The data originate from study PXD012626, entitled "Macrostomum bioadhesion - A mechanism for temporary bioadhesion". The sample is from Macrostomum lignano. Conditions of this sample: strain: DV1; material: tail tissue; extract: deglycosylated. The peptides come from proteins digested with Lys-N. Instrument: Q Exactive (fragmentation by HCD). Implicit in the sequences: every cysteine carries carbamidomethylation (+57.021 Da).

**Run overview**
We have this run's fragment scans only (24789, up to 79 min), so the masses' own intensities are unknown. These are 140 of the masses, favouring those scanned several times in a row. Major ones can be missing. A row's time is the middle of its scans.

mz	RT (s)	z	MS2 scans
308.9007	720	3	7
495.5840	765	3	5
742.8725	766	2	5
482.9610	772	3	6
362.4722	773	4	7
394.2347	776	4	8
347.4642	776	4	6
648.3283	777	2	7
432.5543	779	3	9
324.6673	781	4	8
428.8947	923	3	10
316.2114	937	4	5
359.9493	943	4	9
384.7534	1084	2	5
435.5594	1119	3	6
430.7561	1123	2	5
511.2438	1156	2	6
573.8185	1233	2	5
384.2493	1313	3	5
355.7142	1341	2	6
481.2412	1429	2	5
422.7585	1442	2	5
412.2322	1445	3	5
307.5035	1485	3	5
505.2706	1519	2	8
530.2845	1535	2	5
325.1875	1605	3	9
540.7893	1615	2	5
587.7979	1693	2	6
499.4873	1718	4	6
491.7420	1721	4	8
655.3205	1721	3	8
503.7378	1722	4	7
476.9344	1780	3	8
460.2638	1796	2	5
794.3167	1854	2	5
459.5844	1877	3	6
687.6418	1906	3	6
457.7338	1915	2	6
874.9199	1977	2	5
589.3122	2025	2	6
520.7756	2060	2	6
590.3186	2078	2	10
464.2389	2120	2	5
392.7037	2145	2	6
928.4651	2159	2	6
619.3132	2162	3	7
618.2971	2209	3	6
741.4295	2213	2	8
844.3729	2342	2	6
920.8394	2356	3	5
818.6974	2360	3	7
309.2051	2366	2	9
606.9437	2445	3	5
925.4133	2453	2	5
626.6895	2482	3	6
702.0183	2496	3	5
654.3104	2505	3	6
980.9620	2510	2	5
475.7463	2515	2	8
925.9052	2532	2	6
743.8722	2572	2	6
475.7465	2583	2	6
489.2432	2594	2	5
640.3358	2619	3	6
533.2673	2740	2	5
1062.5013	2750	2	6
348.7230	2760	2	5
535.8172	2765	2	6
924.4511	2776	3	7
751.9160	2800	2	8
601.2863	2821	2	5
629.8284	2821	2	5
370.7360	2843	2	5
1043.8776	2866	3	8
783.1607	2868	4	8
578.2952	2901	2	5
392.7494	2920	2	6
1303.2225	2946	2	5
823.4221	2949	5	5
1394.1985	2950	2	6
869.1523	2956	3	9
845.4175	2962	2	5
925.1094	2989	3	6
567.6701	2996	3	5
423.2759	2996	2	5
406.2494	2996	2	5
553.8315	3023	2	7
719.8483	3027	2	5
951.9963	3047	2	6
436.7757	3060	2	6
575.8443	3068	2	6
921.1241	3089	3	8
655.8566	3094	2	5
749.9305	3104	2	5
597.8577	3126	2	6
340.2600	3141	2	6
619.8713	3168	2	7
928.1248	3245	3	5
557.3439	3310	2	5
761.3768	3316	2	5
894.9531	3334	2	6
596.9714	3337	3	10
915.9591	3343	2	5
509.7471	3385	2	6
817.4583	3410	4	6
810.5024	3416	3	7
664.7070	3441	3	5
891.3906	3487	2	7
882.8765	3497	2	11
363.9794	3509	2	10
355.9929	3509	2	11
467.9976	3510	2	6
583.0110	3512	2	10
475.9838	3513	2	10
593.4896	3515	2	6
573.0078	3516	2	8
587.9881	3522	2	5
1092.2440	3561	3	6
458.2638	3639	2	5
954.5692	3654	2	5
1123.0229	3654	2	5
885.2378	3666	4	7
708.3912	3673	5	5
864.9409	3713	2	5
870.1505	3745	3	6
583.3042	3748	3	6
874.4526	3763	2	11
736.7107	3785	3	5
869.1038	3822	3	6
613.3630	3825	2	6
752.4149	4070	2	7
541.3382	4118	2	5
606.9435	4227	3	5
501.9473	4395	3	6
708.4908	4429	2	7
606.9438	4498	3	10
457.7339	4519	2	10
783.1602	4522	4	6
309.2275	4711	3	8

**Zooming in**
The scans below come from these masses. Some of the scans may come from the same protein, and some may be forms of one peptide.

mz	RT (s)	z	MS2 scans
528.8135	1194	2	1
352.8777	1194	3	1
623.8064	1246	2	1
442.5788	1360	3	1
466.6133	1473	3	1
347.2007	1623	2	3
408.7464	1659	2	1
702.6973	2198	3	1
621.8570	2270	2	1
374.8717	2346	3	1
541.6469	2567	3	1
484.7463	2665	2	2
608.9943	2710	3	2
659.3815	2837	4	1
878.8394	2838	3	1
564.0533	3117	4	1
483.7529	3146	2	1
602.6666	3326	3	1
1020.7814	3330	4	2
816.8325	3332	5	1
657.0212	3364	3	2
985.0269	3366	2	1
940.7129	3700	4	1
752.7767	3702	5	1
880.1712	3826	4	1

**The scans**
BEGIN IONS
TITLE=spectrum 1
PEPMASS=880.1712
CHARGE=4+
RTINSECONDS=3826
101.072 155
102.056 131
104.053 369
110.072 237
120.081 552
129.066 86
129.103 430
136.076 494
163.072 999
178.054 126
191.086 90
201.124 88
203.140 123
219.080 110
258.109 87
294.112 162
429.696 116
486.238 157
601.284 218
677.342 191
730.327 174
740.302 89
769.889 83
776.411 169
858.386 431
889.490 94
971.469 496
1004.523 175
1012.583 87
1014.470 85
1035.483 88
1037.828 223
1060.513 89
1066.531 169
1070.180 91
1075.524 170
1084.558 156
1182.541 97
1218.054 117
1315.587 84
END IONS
Call: KDEEVEQLLAGMDDIHGNINYEDLVRNIMSG (probable, 90%)
From: EF-hand domain-containing protein (BOX15_Mlig006818g2, A0A267DJQ2)
Ion assignments: imm Q 101.072, imm E 102.056, imm M 104.053, imm H 110.072, internal AG 129.066, imm Y 136.076, y2+ 163.072, internal MS-CO 191.086, internal MS 219.080, internal EQ 258.109, y3+ 294.112, b7++ 429.696, b8++ 486.238, b5+ 601.284, y6+ 677.342, b6+ 730.327, y7+ 776.411, b7+ 858.386, y8+ 889.490, b8+ 971.469, y9+ 1004.523, b27+++ 1037.828, b28+++ 1075.524, b9+ 1084.558

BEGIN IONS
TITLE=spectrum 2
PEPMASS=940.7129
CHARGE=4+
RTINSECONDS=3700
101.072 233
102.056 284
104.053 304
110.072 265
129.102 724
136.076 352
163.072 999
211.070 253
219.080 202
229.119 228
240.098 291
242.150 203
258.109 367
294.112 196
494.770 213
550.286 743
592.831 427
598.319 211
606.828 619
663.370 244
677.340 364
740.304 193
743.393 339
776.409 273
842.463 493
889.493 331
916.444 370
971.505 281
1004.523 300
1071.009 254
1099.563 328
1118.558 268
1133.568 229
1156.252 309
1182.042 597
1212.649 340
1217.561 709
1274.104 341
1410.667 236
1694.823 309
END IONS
Call: KLKDEEVEQLLAGMDDIHGNINYEDLVRNIMSG picked at isotope +1 (probable, 90%)
From: EF-hand domain-containing protein (BOX15_Mlig006818g2, A0A267DJQ2)
Ion assignments: imm Q 101.072, imm E 102.056, imm M 104.053, imm H 110.072, imm Y 136.076, y2+ 163.072, internal MS 219.080, internal EV 229.119, internal EQ-H2O 240.098, internal QL 242.150, internal EQ 258.109, y3+ 294.112, b9++ 550.286, b10-NH3++ 598.319, b10++ 606.828, b11++ 663.370, y6+ 677.340, b6+ 743.393, y7+ 776.409, b7+ 842.463, y8+ 889.493, y16++ 916.444, b8+ 971.505, y9+ 1004.523, b9+ 1099.563, b20++ 1118.558, y10+ 1133.568, y21++ 1182.042, b10+ 1212.649, y22++ 1217.561, y23++ 1274.104, y12+ 1410.667, y15+ 1694.823

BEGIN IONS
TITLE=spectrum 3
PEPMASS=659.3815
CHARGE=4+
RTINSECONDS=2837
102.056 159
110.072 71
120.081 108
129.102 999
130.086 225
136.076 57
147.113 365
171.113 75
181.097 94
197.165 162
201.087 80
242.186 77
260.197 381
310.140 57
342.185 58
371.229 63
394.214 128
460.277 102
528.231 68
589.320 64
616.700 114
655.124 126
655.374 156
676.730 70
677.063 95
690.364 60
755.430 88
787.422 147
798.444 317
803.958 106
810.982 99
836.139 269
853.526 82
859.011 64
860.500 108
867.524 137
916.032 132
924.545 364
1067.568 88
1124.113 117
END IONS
Call: KIEARQIGEVVRALGLNPTEAEIK (probable, 90%)
From: EF-hand domain-containing protein (BOX15_Mlig006818g2, A0A267DJQ2)
Ion assignments: imm E 102.056, y1-H2O+ 129.102, y1-NH3+ 130.086, y1+ 147.113, internal IG 171.113, internal EA 201.087, b2+ 242.186, y2+ 260.197, b3+ 371.229, y7++ 394.214, y4+ 460.277, internal PTEAE 528.231, y5+ 589.320, b17+++ 616.700, precursor-NH3++++ 655.124, precursor-NH3++++ M+1 655.374, y6+ 690.364, y21+++ 755.430, y7+ 787.422, y22+++ 798.444, b15++ 810.982, y23+++ 836.139, b16-NH3++ 859.011, b16++ 867.524, b17-NH3++ 916.032, b17++ 924.545

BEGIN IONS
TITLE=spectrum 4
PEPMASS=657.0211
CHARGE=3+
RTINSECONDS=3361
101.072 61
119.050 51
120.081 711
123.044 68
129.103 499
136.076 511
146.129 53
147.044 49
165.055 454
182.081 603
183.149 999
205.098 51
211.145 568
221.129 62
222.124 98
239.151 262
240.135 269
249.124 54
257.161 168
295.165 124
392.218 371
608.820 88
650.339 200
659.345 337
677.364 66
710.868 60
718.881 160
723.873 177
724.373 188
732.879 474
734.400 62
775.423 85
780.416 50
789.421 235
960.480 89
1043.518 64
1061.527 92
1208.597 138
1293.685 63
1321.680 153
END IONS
Call: KQPDTRITFETFLPIY (probable, 90%)
From: EF-hand domain-containing protein (BOX15_Mlig006818g2, A0A267DJQ2)
Ion assignments: imm Q 101.072, imm F 120.081, imm Y 136.076, y1+ 182.081, internal LP-CO 183.149, internal LP 211.145, internal TF-CO 221.129, b2-H2O+ 239.151, b2-NH3+ 240.135, internal TF 249.124, b2+ 257.161, y2+ 295.165, y3+ 392.218, b10++ 608.820, b11-H2O++ 650.339, b11++ 659.345, b12-H2O++ 723.873, b12-H2O++ M+1 724.373, b12++ 732.879, b13-H2O++ 780.416, b13++ 789.421

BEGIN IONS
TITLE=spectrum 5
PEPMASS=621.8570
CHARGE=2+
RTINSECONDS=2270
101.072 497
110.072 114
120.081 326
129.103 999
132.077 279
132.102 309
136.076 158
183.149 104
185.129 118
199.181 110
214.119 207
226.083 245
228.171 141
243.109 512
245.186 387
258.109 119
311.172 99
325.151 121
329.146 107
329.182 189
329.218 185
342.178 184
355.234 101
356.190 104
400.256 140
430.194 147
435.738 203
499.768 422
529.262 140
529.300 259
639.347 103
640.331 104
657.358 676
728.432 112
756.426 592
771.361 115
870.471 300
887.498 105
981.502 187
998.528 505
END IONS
Call: KVTAEQVNQLL (secure, 99%)
From: Peptidase M16 inactive domain protein (A0A1I8J1B0)
Ion assignments: imm Q 101.072, y1+ 132.102, internal VN 214.119, b2+ 228.171, internal NQ 243.109, y2+ 245.186, internal EQ 258.109, internal AEQ 329.146, b6++ 329.182, b3+ 329.218, internal QVN 342.178, y3-H2O+ 355.234, internal NQL 356.190, b4+ 400.256, internal TAEQ 430.194, b8++ 435.738, b9++ 499.768, b5+ 529.300, b6-H2O+ 639.347, b6-NH3+ 640.331, b6+ 657.358, a7+ 728.432, b7+ 756.426, b8+ 870.471, b9-NH3+ 981.502, b9+ 998.528

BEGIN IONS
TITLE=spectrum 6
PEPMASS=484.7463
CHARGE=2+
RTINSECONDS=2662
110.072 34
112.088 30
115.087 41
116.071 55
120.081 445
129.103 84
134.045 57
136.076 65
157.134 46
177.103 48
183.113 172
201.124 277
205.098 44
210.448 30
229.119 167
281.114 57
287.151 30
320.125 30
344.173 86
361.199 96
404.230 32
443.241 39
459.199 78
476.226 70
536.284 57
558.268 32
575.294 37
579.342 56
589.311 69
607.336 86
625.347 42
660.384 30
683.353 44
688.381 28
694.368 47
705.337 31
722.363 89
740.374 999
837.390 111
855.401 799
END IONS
Call: IDGFRVFD (secure, 99%)
From: EF-hand domain-containing protein (BOX15_Mlig006818g2, A0A267DJQ2)
Ion assignments: imm R-NH3 112.088, imm F 120.081, y1+ 134.045, internal GF-CO 177.103, a2+ 201.124, internal GF 205.098, b2+ 229.119, y2+ 281.114, internal DGF 320.125, internal GFR 361.199, internal DGFR 476.226, y4+ 536.284, b5+ 589.311, a6+ 660.384, y5+ 683.353, b6+ 688.381, y6-H2O+ 722.363, y6+ 740.374, y7-H2O+ 837.390, y7+ 855.401

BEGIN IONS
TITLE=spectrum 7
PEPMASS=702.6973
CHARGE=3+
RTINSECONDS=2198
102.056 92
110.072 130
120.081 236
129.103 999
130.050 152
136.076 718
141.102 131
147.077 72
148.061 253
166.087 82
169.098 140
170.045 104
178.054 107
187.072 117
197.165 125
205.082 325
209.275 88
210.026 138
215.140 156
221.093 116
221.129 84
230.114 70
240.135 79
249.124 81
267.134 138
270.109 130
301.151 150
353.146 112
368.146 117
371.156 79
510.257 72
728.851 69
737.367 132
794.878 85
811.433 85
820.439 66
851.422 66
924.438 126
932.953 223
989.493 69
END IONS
Call: KEDVLVTRNLTPGDTVYGE (probable, 90%)
From: rRNA 2'-O-methyltransferase fibrillarin (BOX15_Mlig001519g3, A0A267FMC5)
Ion assignments: imm E 102.056, y1-H2O+ 130.050, imm Y 136.076, y1+ 148.061, y2-H2O+ 187.072, y2+ 205.082, b2-H2O+ 240.135, internal PGD 270.109, y3+ 368.146, internal TPGD 371.156, b15-H2O++ 811.433, b15++ 820.439, y18++ 989.493

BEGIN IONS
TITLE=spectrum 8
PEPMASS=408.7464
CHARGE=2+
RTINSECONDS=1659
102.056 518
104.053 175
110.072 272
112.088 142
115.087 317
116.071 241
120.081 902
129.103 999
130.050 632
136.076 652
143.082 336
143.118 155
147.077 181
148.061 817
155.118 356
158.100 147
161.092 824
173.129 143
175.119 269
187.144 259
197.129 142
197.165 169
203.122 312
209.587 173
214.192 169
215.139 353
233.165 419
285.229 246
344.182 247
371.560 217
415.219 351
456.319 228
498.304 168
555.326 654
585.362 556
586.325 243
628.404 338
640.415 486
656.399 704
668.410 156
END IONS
Call: KLLTEAAA (favoured, 75%) or other (outside chance, 25%)
From: MFS domain-containing protein (A0A1I8IDX8), if the peptide is right
Ion assignments: imm E 102.056, y2-H2O+ 143.082, y2+ 161.092, a2+ 214.192, b4+ 456.319, b5+ 585.362, a6+ 628.404, b6+ 656.399

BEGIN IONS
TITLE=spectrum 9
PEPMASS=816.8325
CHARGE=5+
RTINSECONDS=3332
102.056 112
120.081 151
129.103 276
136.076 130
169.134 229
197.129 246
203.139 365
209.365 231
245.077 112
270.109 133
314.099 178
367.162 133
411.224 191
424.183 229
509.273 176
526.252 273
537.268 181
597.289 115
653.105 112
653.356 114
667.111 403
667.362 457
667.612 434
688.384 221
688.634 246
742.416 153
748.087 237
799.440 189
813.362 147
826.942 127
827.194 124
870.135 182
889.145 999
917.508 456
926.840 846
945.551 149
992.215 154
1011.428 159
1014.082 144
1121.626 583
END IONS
Call: KLQPQDRLTELANRLLHSQPGPDGIPVVDDATDESAIA (uncertain, 60%) or other (uncertain, 40%)
From: Peptidase M16 inactive domain protein (A0A1I8J1B0), if the peptide is right
Ion assignments: imm E 102.056, internal PV-CO 169.134, internal PV 197.129, y2+ 203.139, internal DE 245.077, internal GPD 270.109, internal PGPD 367.162, internal PVVD 411.224, internal PGPDG 424.183, internal PVVDD 526.252, internal PGPDGI 537.268, internal PVVDDA 597.289, b12-H2O++ 688.384, b19+++ 748.087, b21+++ 799.440, b23+++ 870.135, b24+++ 889.145, b25+++ 926.840, b16++ 945.551, b27+++ 992.215, b17++ 1014.082, b19++ 1121.626

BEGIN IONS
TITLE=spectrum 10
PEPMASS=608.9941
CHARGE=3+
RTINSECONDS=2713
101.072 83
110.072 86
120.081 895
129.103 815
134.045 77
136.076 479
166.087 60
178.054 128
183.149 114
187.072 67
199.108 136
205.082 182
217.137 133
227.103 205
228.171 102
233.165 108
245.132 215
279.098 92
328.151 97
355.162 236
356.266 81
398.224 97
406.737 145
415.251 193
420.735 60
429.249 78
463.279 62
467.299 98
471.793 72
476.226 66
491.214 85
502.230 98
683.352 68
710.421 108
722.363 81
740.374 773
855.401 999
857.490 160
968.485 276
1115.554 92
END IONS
Against scan 6, the neutral mass is about 856.48 Da heavier. Recurring here: scan 6's y1+, y5+, y6+ and y7+.
Call: KVKPEQFIDGFRVFD (secure, 99%)
From: EF-hand domain-containing protein (BOX15_Mlig006818g2, A0A267DJQ2)
Ion assignments: imm Q 101.072, imm F 120.081, y1+ 134.045, internal PE-CO 199.108, internal PE 227.103, b2+ 228.171, internal PEQ 355.162, b3+ 356.266, b7-NH3++ 420.735, b7++ 429.249, internal DGFR 476.226, internal PEQF 502.230, y5+ 683.352, b6+ 710.421, y6-H2O+ 722.363, y6+ 740.374, y7+ 855.401, b7+ 857.490, y8+ 968.485, y9+ 1115.554

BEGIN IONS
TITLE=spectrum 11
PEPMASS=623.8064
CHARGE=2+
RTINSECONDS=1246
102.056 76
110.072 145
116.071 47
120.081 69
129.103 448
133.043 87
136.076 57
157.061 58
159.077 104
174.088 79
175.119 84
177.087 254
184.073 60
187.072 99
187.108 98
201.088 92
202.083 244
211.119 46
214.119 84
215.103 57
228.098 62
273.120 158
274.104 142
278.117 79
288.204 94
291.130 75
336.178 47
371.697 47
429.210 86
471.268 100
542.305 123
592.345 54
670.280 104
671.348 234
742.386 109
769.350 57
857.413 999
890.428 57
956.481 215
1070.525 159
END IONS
Call: ARSGVAEADVNSA (secure, 99%)
From: Peptidase M16 inactive domain protein (A0A1I8J1B0)
Ion assignments: imm E 102.056, y2-H2O+ 159.077, internal NS-CO 174.088, y2+ 177.087, internal NS-H2O 184.073, internal AD 187.072, internal DV-CO 187.108, internal AE 201.088, internal NS 202.083, b2-NH3+ 211.119, internal VN 214.119, internal DV 215.103, y3-H2O+ 273.120, y3-NH3+ 274.104, y3+ 291.130, b7++ 336.178, b8++ 371.697, b9++ 429.210, b5+ 471.268, b6+ 542.305, b7+ 671.348, b8+ 742.386, b9+ 857.413, b10+ 956.481, b11+ 1070.525

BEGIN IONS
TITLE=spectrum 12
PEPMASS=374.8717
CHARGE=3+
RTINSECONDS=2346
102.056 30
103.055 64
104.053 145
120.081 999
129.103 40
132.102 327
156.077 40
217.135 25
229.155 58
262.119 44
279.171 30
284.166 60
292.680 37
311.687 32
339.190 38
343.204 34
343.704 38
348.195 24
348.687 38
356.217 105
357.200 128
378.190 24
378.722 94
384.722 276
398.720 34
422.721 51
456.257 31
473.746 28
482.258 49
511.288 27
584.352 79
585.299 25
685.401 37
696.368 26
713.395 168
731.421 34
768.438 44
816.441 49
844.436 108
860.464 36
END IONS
Call: KARIDEMFL (secure, 99%)
From: EF-hand domain-containing protein 1 (A0A1I8HKJ3)
Ion assignments: imm E 102.056, imm M 104.053, imm F 120.081, y1+ 132.102, y2+ 279.171, b5-NH3++ 284.166, b5++ 292.680, b6-H2O++ 348.195, b6-NH3++ 348.687, b6++ 357.200, b7++ 422.721, internal ARID 456.257, b5+ 584.352, a6+ 685.401, b6-NH3+ 696.368, b6+ 713.395, a7+ 816.441, b7+ 844.436

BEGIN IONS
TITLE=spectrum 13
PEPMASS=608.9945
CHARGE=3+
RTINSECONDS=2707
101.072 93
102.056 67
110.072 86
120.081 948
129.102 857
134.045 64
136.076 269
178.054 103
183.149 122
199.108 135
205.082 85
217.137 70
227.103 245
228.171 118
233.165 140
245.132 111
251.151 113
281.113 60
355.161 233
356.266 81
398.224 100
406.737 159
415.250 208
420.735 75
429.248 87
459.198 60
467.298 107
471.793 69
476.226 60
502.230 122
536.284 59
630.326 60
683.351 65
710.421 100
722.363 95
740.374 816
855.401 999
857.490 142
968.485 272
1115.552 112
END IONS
Same precursor as scan 10 and at about the same time. The peaks in common include that scan's b7+, b7++, y1+, y5+, y6+, y7+, y8+ and y9+.
Call: KVKPEQFIDGFRVFD (secure, 99%)
From: EF-hand domain-containing protein (BOX15_Mlig006818g2, A0A267DJQ2)
Ion assignments: imm Q 101.072, imm E 102.056, imm F 120.081, y1+ 134.045, internal PE-CO 199.108, internal PE 227.103, b2+ 228.171, y2+ 281.113, internal PEQ 355.161, b3+ 356.266, b7-NH3++ 420.735, b7++ 429.248, internal DGFR 476.226, internal PEQF 502.230, y4+ 536.284, y5+ 683.351, b6+ 710.421, y6-H2O+ 722.363, y6+ 740.374, y7+ 855.401, b7+ 857.490, y8+ 968.485, y9+ 1115.552

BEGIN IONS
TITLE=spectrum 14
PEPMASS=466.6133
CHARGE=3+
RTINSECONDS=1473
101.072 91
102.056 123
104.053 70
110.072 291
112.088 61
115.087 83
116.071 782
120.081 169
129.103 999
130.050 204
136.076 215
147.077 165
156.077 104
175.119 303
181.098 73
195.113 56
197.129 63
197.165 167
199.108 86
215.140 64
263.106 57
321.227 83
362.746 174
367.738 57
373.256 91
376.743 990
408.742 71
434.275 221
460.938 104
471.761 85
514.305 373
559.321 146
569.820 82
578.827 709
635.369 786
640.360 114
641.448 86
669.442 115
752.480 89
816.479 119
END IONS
Call: KIEARQIGEVVR (secure, 99%)
From: EF-hand domain-containing protein (BOX15_Mlig006818g2, A0A267DJQ2)
Ion assignments: imm Q 101.072, imm E 102.056, imm R-NH3 112.088, y1+ 175.119, y3+ 373.256, precursor-NH3+++ 460.938, y9++ 514.305, y5+ 559.321, y10-H2O++ 569.820, y10++ 578.827, y11++ 635.369

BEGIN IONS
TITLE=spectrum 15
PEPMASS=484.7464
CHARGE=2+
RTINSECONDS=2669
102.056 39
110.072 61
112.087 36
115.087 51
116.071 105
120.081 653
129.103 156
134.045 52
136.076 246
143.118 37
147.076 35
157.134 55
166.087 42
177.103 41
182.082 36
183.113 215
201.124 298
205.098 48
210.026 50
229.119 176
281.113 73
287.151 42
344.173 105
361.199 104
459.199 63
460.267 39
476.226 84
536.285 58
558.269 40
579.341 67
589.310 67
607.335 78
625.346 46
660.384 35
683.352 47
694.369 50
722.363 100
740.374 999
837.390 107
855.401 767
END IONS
Same precursor as scan 6 and at about the same time. Shared peaks include that scan's b2+, b5+, y1+, y2+, y4+, y5+, y6+ and y7+.
Call: IDGFRVFD (secure, 99%)
From: EF-hand domain-containing protein (BOX15_Mlig006818g2, A0A267DJQ2)
Ion assignments: imm R-NH3 112.087, imm F 120.081, y1+ 134.045, internal GF-CO 177.103, a2+ 201.124, internal GF 205.098, b2+ 229.119, y2+ 281.113, internal GFR 361.199, internal GFRV 460.267, internal DGFR 476.226, y4+ 536.285, b5+ 589.310, y5+ 683.352, y6-H2O+ 722.363, y6+ 740.374, y7-H2O+ 837.390, y7+ 855.401

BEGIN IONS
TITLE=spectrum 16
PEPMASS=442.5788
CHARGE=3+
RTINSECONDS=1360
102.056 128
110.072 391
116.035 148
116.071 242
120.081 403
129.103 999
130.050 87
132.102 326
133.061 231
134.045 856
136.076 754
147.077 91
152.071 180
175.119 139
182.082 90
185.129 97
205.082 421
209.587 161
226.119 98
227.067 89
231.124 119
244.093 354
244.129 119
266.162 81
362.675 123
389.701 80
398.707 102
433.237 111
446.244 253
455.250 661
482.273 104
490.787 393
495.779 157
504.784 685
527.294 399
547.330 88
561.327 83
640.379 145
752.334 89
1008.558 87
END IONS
Call: KDTGRHTLVIAD (secure, 99%)
From: Dolichyl-diphosphooligosaccharide--protein glycosyltransferase 48 kDa subunit (BOX15_Mlig024858g2, A0A267FM10)
Ion assignments: imm H 110.072, y1-H2O+ 116.035, y1+ 134.045, internal IA 185.129, y2+ 205.082, b2-H2O+ 226.119, b2+ 244.129, b7-H2O++ 389.701, b7++ 398.707, b8-H2O++ 446.244, b8++ 455.250, y9-H2O++ 482.273, b9-H2O++ 495.779, b9++ 504.784, b10++ 561.327, b9+ 1008.558

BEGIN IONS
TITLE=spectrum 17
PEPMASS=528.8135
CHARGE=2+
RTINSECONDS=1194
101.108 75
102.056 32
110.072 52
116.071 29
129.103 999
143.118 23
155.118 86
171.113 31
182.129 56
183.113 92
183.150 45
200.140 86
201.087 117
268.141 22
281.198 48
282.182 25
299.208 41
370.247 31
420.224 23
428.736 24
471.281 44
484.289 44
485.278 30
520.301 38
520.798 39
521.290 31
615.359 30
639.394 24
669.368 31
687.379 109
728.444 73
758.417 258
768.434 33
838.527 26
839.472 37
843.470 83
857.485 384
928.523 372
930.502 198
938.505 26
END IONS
Call: KAVAGRLAAEA (secure, 99%)
From: Peptidase M16 inactive domain protein (A0A1I8J1B0)
Ion assignments: a1+ 101.108, imm E 102.056, internal AV-CO 143.118, internal AV 171.113, b2-H2O+ 182.129, b2-NH3+ 183.113, b2+ 200.140, y2-H2O+ 201.087, b3-H2O+ 281.198, b3-NH3+ 282.182, b3+ 299.208, b4+ 370.247, b10++ 484.289, precursor-NH3++ 520.301, precursor-NH3++ M+1 520.798, y7-H2O+ 669.368, y7+ 687.379, y8+ 758.417, b9+ 838.527, y9-H2O+ 839.472, y9+ 857.485, y10+ 928.523
Probable co-eluting peptide: KSDLQRQLA, 2+, precursor 529.80. Ions: y5+ 615.359, y6+ 728.444, y7+ 843.470, y8+ 930.502

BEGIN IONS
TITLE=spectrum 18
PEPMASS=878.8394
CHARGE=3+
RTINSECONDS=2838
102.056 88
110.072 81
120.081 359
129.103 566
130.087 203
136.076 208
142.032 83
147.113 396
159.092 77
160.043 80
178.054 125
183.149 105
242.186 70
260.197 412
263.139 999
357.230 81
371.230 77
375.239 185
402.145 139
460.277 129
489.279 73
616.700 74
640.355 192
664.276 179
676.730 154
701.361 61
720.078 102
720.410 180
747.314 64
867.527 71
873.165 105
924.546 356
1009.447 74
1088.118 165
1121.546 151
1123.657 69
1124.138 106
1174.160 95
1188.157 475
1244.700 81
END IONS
The same neutral mass as scan 3, at another charge and at about the same time. The peaks in common include scan 3's b2+, b3+, b16++, b17++, y1+, y2+ and y4+.
Call: KIEARQIGEVVRALGLNPTEAEIK (probable, 90%)
From: EF-hand domain-containing protein (BOX15_Mlig006818g2, A0A267DJQ2)
Ion assignments: imm E 102.056, y1-H2O+ 129.103, y1-NH3+ 130.087, y1+ 147.113, b2+ 242.186, y2+ 260.197, b3+ 371.230, y4+ 460.277, b16++ 867.527, precursor-NH3+++ 873.165, b17++ 924.546, b20++ 1088.118, y21-NH3++ 1124.138, b22++ 1188.157, b23++ 1244.700

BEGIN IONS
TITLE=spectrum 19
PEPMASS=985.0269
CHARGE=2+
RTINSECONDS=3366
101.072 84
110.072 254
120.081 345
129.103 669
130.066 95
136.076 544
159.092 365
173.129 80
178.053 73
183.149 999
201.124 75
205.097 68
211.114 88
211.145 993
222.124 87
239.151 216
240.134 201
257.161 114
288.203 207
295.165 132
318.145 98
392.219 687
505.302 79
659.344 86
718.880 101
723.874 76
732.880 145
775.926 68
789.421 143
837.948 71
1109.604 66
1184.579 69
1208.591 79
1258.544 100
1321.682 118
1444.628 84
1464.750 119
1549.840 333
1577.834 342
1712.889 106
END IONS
Same neutral mass as scan 4, in a different charge state and at about the same time. Recurring here: that scan's b2+, b11++, b12++, b13++, y2+ and y3+.
Call: KQPDTRITFETFLPIY (probable, 90%)
From: EF-hand domain-containing protein (BOX15_Mlig006818g2, A0A267DJQ2)
Ion assignments: imm Q 101.072, imm F 120.081, imm Y 136.076, b2-H2O+ 239.151, b2-NH3+ 240.134, b2+ 257.161, y2+ 295.165, y3+ 392.219, y4+ 505.302, b11++ 659.344, b12-H2O++ 723.874, b12++ 732.880, b13++ 789.421, b14++ 837.948, b12+ 1464.750, a13+ 1549.840, b13+ 1577.834, y14+ 1712.889

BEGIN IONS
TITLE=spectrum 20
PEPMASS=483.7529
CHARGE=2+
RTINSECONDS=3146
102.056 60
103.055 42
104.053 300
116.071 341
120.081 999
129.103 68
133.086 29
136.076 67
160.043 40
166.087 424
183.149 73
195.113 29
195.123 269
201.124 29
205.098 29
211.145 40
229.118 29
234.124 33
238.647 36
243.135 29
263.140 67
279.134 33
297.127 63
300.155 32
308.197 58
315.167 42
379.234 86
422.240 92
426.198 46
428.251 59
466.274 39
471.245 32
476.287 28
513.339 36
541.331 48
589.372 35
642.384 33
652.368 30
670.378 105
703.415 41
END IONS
Call: KADLLEMF (secure, 99%)
From: threonine--tRNA ligase (BOX15_Mlig025031g2, A0A267G0I8)
Ion assignments: imm E 102.056, imm M 104.053, imm F 120.081, y1+ 166.087, internal DL-CO 201.124, internal DL 229.118, internal LE 243.135, y2+ 297.127, internal ADL 300.155, b3+ 315.167, b4+ 428.251, internal DLLE 471.245, a5+ 513.339, b5+ 541.331, a6+ 642.384, b6-H2O+ 652.368, b6+ 670.378

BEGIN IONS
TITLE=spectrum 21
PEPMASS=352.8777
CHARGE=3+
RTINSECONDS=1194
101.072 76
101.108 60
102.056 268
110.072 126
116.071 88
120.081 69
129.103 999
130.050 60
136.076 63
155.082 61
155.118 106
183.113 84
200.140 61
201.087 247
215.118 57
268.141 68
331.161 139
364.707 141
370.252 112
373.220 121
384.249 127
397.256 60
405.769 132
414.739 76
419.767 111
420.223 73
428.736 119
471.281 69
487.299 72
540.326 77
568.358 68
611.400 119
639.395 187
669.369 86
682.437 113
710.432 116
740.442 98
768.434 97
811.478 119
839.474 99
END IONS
Call: KAVAGRLAAEA (probable, 90%)
From: Peptidase M16 inactive domain protein (A0A1I8J1B0)
Ion assignments: a1+ 101.108, imm E 102.056, b2-NH3+ 183.113, b2+ 200.140, y2-H2O+ 201.087, b4+ 370.252, b8++ 384.249, b9++ 419.767, y7-H2O+ 669.369, y9-H2O+ 839.474

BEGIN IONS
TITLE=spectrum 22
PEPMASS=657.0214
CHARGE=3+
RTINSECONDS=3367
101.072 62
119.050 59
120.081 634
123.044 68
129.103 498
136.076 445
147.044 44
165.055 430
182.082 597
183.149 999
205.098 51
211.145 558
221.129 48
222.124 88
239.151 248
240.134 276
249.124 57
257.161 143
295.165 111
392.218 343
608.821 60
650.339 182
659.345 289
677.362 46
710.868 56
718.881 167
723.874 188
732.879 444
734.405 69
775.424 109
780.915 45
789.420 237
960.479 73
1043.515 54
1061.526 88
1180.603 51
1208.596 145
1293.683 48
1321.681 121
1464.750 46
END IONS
Same precursor as scan 4 and at about the same time. Shared peaks include scan 4's b2+, b10++, b11++, b12++, b13++, y1+, y2+ and y3+.
Call: KQPDTRITFETFLPIY (probable, 90%)
From: EF-hand domain-containing protein (BOX15_Mlig006818g2, A0A267DJQ2)
Ion assignments: imm Q 101.072, imm F 120.081, imm Y 136.076, y1+ 182.082, internal LP-CO 183.149, internal LP 211.145, internal TF-CO 221.129, b2-H2O+ 239.151, b2-NH3+ 240.134, internal TF 249.124, b2+ 257.161, y2+ 295.165, y3+ 392.218, b10++ 608.821, b11-H2O++ 650.339, b11++ 659.345, b12-H2O++ 723.874, b12++ 732.879, b13++ 789.420, b12+ 1464.750

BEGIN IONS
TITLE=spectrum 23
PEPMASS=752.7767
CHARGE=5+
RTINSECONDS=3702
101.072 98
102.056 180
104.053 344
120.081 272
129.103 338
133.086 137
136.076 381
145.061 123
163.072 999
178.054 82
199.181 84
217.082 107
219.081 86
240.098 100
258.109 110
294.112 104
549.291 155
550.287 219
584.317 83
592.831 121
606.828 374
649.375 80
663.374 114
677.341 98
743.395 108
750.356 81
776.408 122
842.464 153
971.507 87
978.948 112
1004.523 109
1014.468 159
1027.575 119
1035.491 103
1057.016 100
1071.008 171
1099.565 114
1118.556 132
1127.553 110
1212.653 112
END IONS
Call: KLKDEEVEQLLAGMDDIHGNINYEDLVRNIMSG picked at isotope +1 (probable, 90%)
From: EF-hand domain-containing protein (BOX15_Mlig006818g2, A0A267DJQ2)
Ion assignments: imm Q 101.072, imm E 102.056, imm M 104.053, imm Y 136.076, y2-H2O+ 145.061, y2+ 163.072, internal MS 219.081, internal EQ-H2O 240.098, internal EQ 258.109, y3+ 294.112, b9++ 550.287, b10++ 606.828, b11++ 663.374, y6+ 677.341, b6+ 743.395, y7+ 776.408, b7+ 842.464, b8+ 971.507, y9+ 1004.523, b9+ 1099.565, b20++ 1118.556, b10+ 1212.653

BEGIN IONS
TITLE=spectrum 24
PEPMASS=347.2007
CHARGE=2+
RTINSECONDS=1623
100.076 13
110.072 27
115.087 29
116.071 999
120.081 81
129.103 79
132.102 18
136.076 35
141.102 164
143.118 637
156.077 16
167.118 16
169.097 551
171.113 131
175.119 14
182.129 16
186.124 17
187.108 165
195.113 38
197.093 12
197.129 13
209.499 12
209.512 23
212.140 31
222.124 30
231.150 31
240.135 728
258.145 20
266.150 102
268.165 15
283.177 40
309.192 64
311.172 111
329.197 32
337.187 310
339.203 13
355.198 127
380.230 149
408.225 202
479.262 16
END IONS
Call: unidentified

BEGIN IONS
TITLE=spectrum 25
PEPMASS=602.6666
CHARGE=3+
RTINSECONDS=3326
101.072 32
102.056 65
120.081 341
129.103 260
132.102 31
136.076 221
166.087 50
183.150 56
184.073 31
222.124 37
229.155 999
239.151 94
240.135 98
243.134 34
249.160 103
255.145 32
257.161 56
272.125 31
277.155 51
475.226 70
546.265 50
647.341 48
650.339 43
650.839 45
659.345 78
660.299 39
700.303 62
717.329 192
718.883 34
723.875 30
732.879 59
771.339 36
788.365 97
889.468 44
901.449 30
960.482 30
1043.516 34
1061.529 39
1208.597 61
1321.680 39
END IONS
Compared with scan 19, the neutral mass is about 163.06 Da lighter. Shared peaks include that scan's b2+, b11++ and b12++. Shifted by that mass: scan 19's y2+ to 132.102 (y1+ here), y3+ to 229.155 (y2+ here).
Call: KQPDTRITFETFLPI (probable, 90%)
From: EF-hand domain-containing protein (BOX15_Mlig006818g2, A0A267DJQ2)
Ion assignments: imm Q 101.072, imm E 102.056, imm F 120.081, y1+ 132.102, y2+ 229.155, b2-H2O+ 239.151, b2-NH3+ 240.135, b2+ 257.161, b11-H2O++ 650.339, b11-H2O++ M+1 650.839, b11++ 659.345, b12-H2O++ 723.875, b12++ 732.879

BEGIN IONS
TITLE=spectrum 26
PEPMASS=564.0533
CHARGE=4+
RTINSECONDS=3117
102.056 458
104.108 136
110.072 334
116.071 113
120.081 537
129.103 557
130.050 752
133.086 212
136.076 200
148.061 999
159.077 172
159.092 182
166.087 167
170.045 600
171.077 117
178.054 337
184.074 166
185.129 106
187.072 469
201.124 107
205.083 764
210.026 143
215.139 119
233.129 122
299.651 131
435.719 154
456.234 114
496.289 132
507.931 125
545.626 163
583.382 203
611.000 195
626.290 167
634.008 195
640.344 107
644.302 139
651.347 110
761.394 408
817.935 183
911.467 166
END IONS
Call: KDQNGTISAAELRHLLTSLGE (probable, 90%)
From: EF-hand domain-containing protein (BOX15_Mlig006818g2, A0A267DJQ2)
Ion assignments: imm E 102.056, imm H 110.072, y1-H2O+ 130.050, y1+ 148.061, internal GT 159.077, y2-H2O+ 187.072, internal IS 201.124, y2+ 205.083, internal TI 215.139, b14+++ 507.931, b15+++ 545.626, b6-H2O+ 626.290, b6+ 644.302, b14++ 761.394, b15++ 817.935

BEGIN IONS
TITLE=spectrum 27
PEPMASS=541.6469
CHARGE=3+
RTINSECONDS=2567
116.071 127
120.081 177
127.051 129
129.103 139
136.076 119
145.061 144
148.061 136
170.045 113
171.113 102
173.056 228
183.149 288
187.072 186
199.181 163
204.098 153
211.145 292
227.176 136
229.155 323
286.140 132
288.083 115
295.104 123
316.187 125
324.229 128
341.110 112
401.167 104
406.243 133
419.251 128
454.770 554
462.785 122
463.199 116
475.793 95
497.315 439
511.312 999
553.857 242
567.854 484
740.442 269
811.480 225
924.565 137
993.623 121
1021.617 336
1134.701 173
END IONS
Call: KRNLLDAPIIIGDNA (probable, 90%)
From: Dolichyl-diphosphooligosaccharide--protein glycosyltransferase 48 kDa subunit (BOX15_Mlig024858g2, A0A267FM10)
Ion assignments: internal GD-CO 145.061, internal IG 171.113, internal GD 173.056, internal PI-CO 183.149, y2-NH3+ 187.072, internal LL-CO 199.181, y2+ 204.098, internal PI 211.145, internal LL 227.176, internal IGD 286.140, internal PII 324.229, b7++ 406.243, b8++ 454.770, b9++ 511.312, b10++ 567.854, b6+ 740.442, b7+ 811.480, a9+ 993.623, b9+ 1021.617, b10+ 1134.701

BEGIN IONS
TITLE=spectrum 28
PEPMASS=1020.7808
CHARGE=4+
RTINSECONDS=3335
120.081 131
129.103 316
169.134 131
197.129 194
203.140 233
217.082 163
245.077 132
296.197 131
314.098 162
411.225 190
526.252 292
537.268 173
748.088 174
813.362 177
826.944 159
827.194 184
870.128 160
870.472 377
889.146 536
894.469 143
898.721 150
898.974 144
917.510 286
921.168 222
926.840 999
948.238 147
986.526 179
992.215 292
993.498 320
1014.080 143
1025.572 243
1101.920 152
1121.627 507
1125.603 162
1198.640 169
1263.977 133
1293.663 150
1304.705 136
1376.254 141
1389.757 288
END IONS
Call: KLQPQDRLTELANRLLHSQPGPDGIPVVDDATDESAIA (probable, 90%)
From: Peptidase M16 inactive domain protein (A0A1I8J1B0)
Ion assignments: internal PV-CO 169.134, internal PV 197.129, y2+ 203.140, internal TD 217.082, internal DE 245.077, internal PVV 296.197, internal PVVD 411.225, internal PVVDD 526.252, internal PGPDGI 537.268, b19+++ 748.088, b24+++ 889.146, b25+++ 926.840, b27+++ 992.215, b17++ 1014.080, b30+++ 1101.920, b19++ 1121.627, b31+++ 1125.603, b23++ 1304.705, b25++ 1389.757

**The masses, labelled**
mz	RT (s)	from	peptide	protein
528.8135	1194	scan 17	KAVAGRLAAEA	Peptidase M16 inactive domain protein (A0A1I8J1B0)
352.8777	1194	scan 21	KAVAGRLAAEA	Peptidase M16 inactive domain protein (A0A1I8J1B0)
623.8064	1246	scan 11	ARSGVAEADVNSA	Peptidase M16 inactive domain protein (A0A1I8J1B0)
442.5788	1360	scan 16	KDTGRHTLVIAD	Dolichyl-diphosphooligosaccharide--protein glycosyltransferase 48 kDa subunit (A0A267FM10)
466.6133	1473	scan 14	KIEARQIGEVVR	EF-hand domain-containing protein (A0A267DJQ2)
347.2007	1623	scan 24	unknown	-
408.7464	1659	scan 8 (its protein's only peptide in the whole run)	KLLTEAAA (uncertain)	MFS domain-containing protein (A0A1I8IDX8), if the peptide is right (rests on one peptide)
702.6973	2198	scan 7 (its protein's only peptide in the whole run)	KEDVLVTRNLTPGDTVYGE	rRNA 2'-O-methyltransferase fibrillarin (A0A267FMC5) (rests on one peptide)
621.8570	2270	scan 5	KVTAEQVNQLL	Peptidase M16 inactive domain protein (A0A1I8J1B0)
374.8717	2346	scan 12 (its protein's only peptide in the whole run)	KARIDEMFL	EF-hand domain-containing protein 1 (A0A1I8HKJ3) (rests on one peptide)
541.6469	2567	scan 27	KRNLLDAPIIIGDNA	Dolichyl-diphosphooligosaccharide--protein glycosyltransferase 48 kDa subunit (A0A267FM10)
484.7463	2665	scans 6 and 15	IDGFRVFD	EF-hand domain-containing protein (A0A267DJQ2)
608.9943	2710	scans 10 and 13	KVKPEQFIDGFRVFD	EF-hand domain-containing protein (A0A267DJQ2)
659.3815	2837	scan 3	KIEARQIGEVVRALGLNPTEAEIK	EF-hand domain-containing protein (A0A267DJQ2)
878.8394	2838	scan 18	KIEARQIGEVVRALGLNPTEAEIK	EF-hand domain-containing protein (A0A267DJQ2)
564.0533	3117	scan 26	KDQNGTISAAELRHLLTSLGE	EF-hand domain-containing protein (A0A267DJQ2)
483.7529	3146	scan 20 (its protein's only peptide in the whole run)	KADLLEMF	threonine--tRNA ligase (A0A267G0I8) (rests on one peptide)
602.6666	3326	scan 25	KQPDTRITFETFLPI	EF-hand domain-containing protein (A0A267DJQ2)
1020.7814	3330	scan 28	KLQPQDRLTELANRLLHSQPGPDGIPVVDDATDESAIA	Peptidase M16 inactive domain protein (A0A1I8J1B0)
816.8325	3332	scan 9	KLQPQDRLTELANRLLHSQPGPDGIPVVDDATDESAIA (uncertain)	Peptidase M16 inactive domain protein (A0A1I8J1B0), if the peptide is right
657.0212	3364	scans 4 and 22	KQPDTRITFETFLPIY	EF-hand domain-containing protein (A0A267DJQ2)
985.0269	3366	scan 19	KQPDTRITFETFLPIY	EF-hand domain-containing protein (A0A267DJQ2)
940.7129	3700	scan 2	KLKDEEVEQLLAGMDDIHGNINYEDLVRNIMSG picked at isotope +1	EF-hand domain-containing protein (A0A267DJQ2)
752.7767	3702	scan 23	KLKDEEVEQLLAGMDDIHGNINYEDLVRNIMSG picked at isotope +1	EF-hand domain-containing protein (A0A267DJQ2)
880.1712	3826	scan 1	KDEEVEQLLAGMDDIHGNINYEDLVRNIMSG	EF-hand domain-containing protein (A0A267DJQ2)

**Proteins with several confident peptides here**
- Scans 1, 2, 3, 4, 6, 10, 13, 14, 15, 18, 19, 22, 23, 25 and 26: 9 peptides of EF-hand domain-containing protein (BOX15_Mlig006818g2, A0A267DJQ2). These scans cover residues 38-61, 67-82 and 91-159 of its 159 residues.
- Scans 5, 11, 17, 21 and 28: 4 peptides of Peptidase M16 inactive domain protein (A0A1I8J1B0). These scans cover residues 415-487 of its 513 residues. Scan 9 may belong here too.
- Scans 16 and 27: 2 peptides of Dolichyl-diphosphooligosaccharide--protein glycosyltransferase 48 kDa subunit (BOX15_Mlig024858g2, A0A267FM10). These scans cover residues 169-195 of its 473 residues.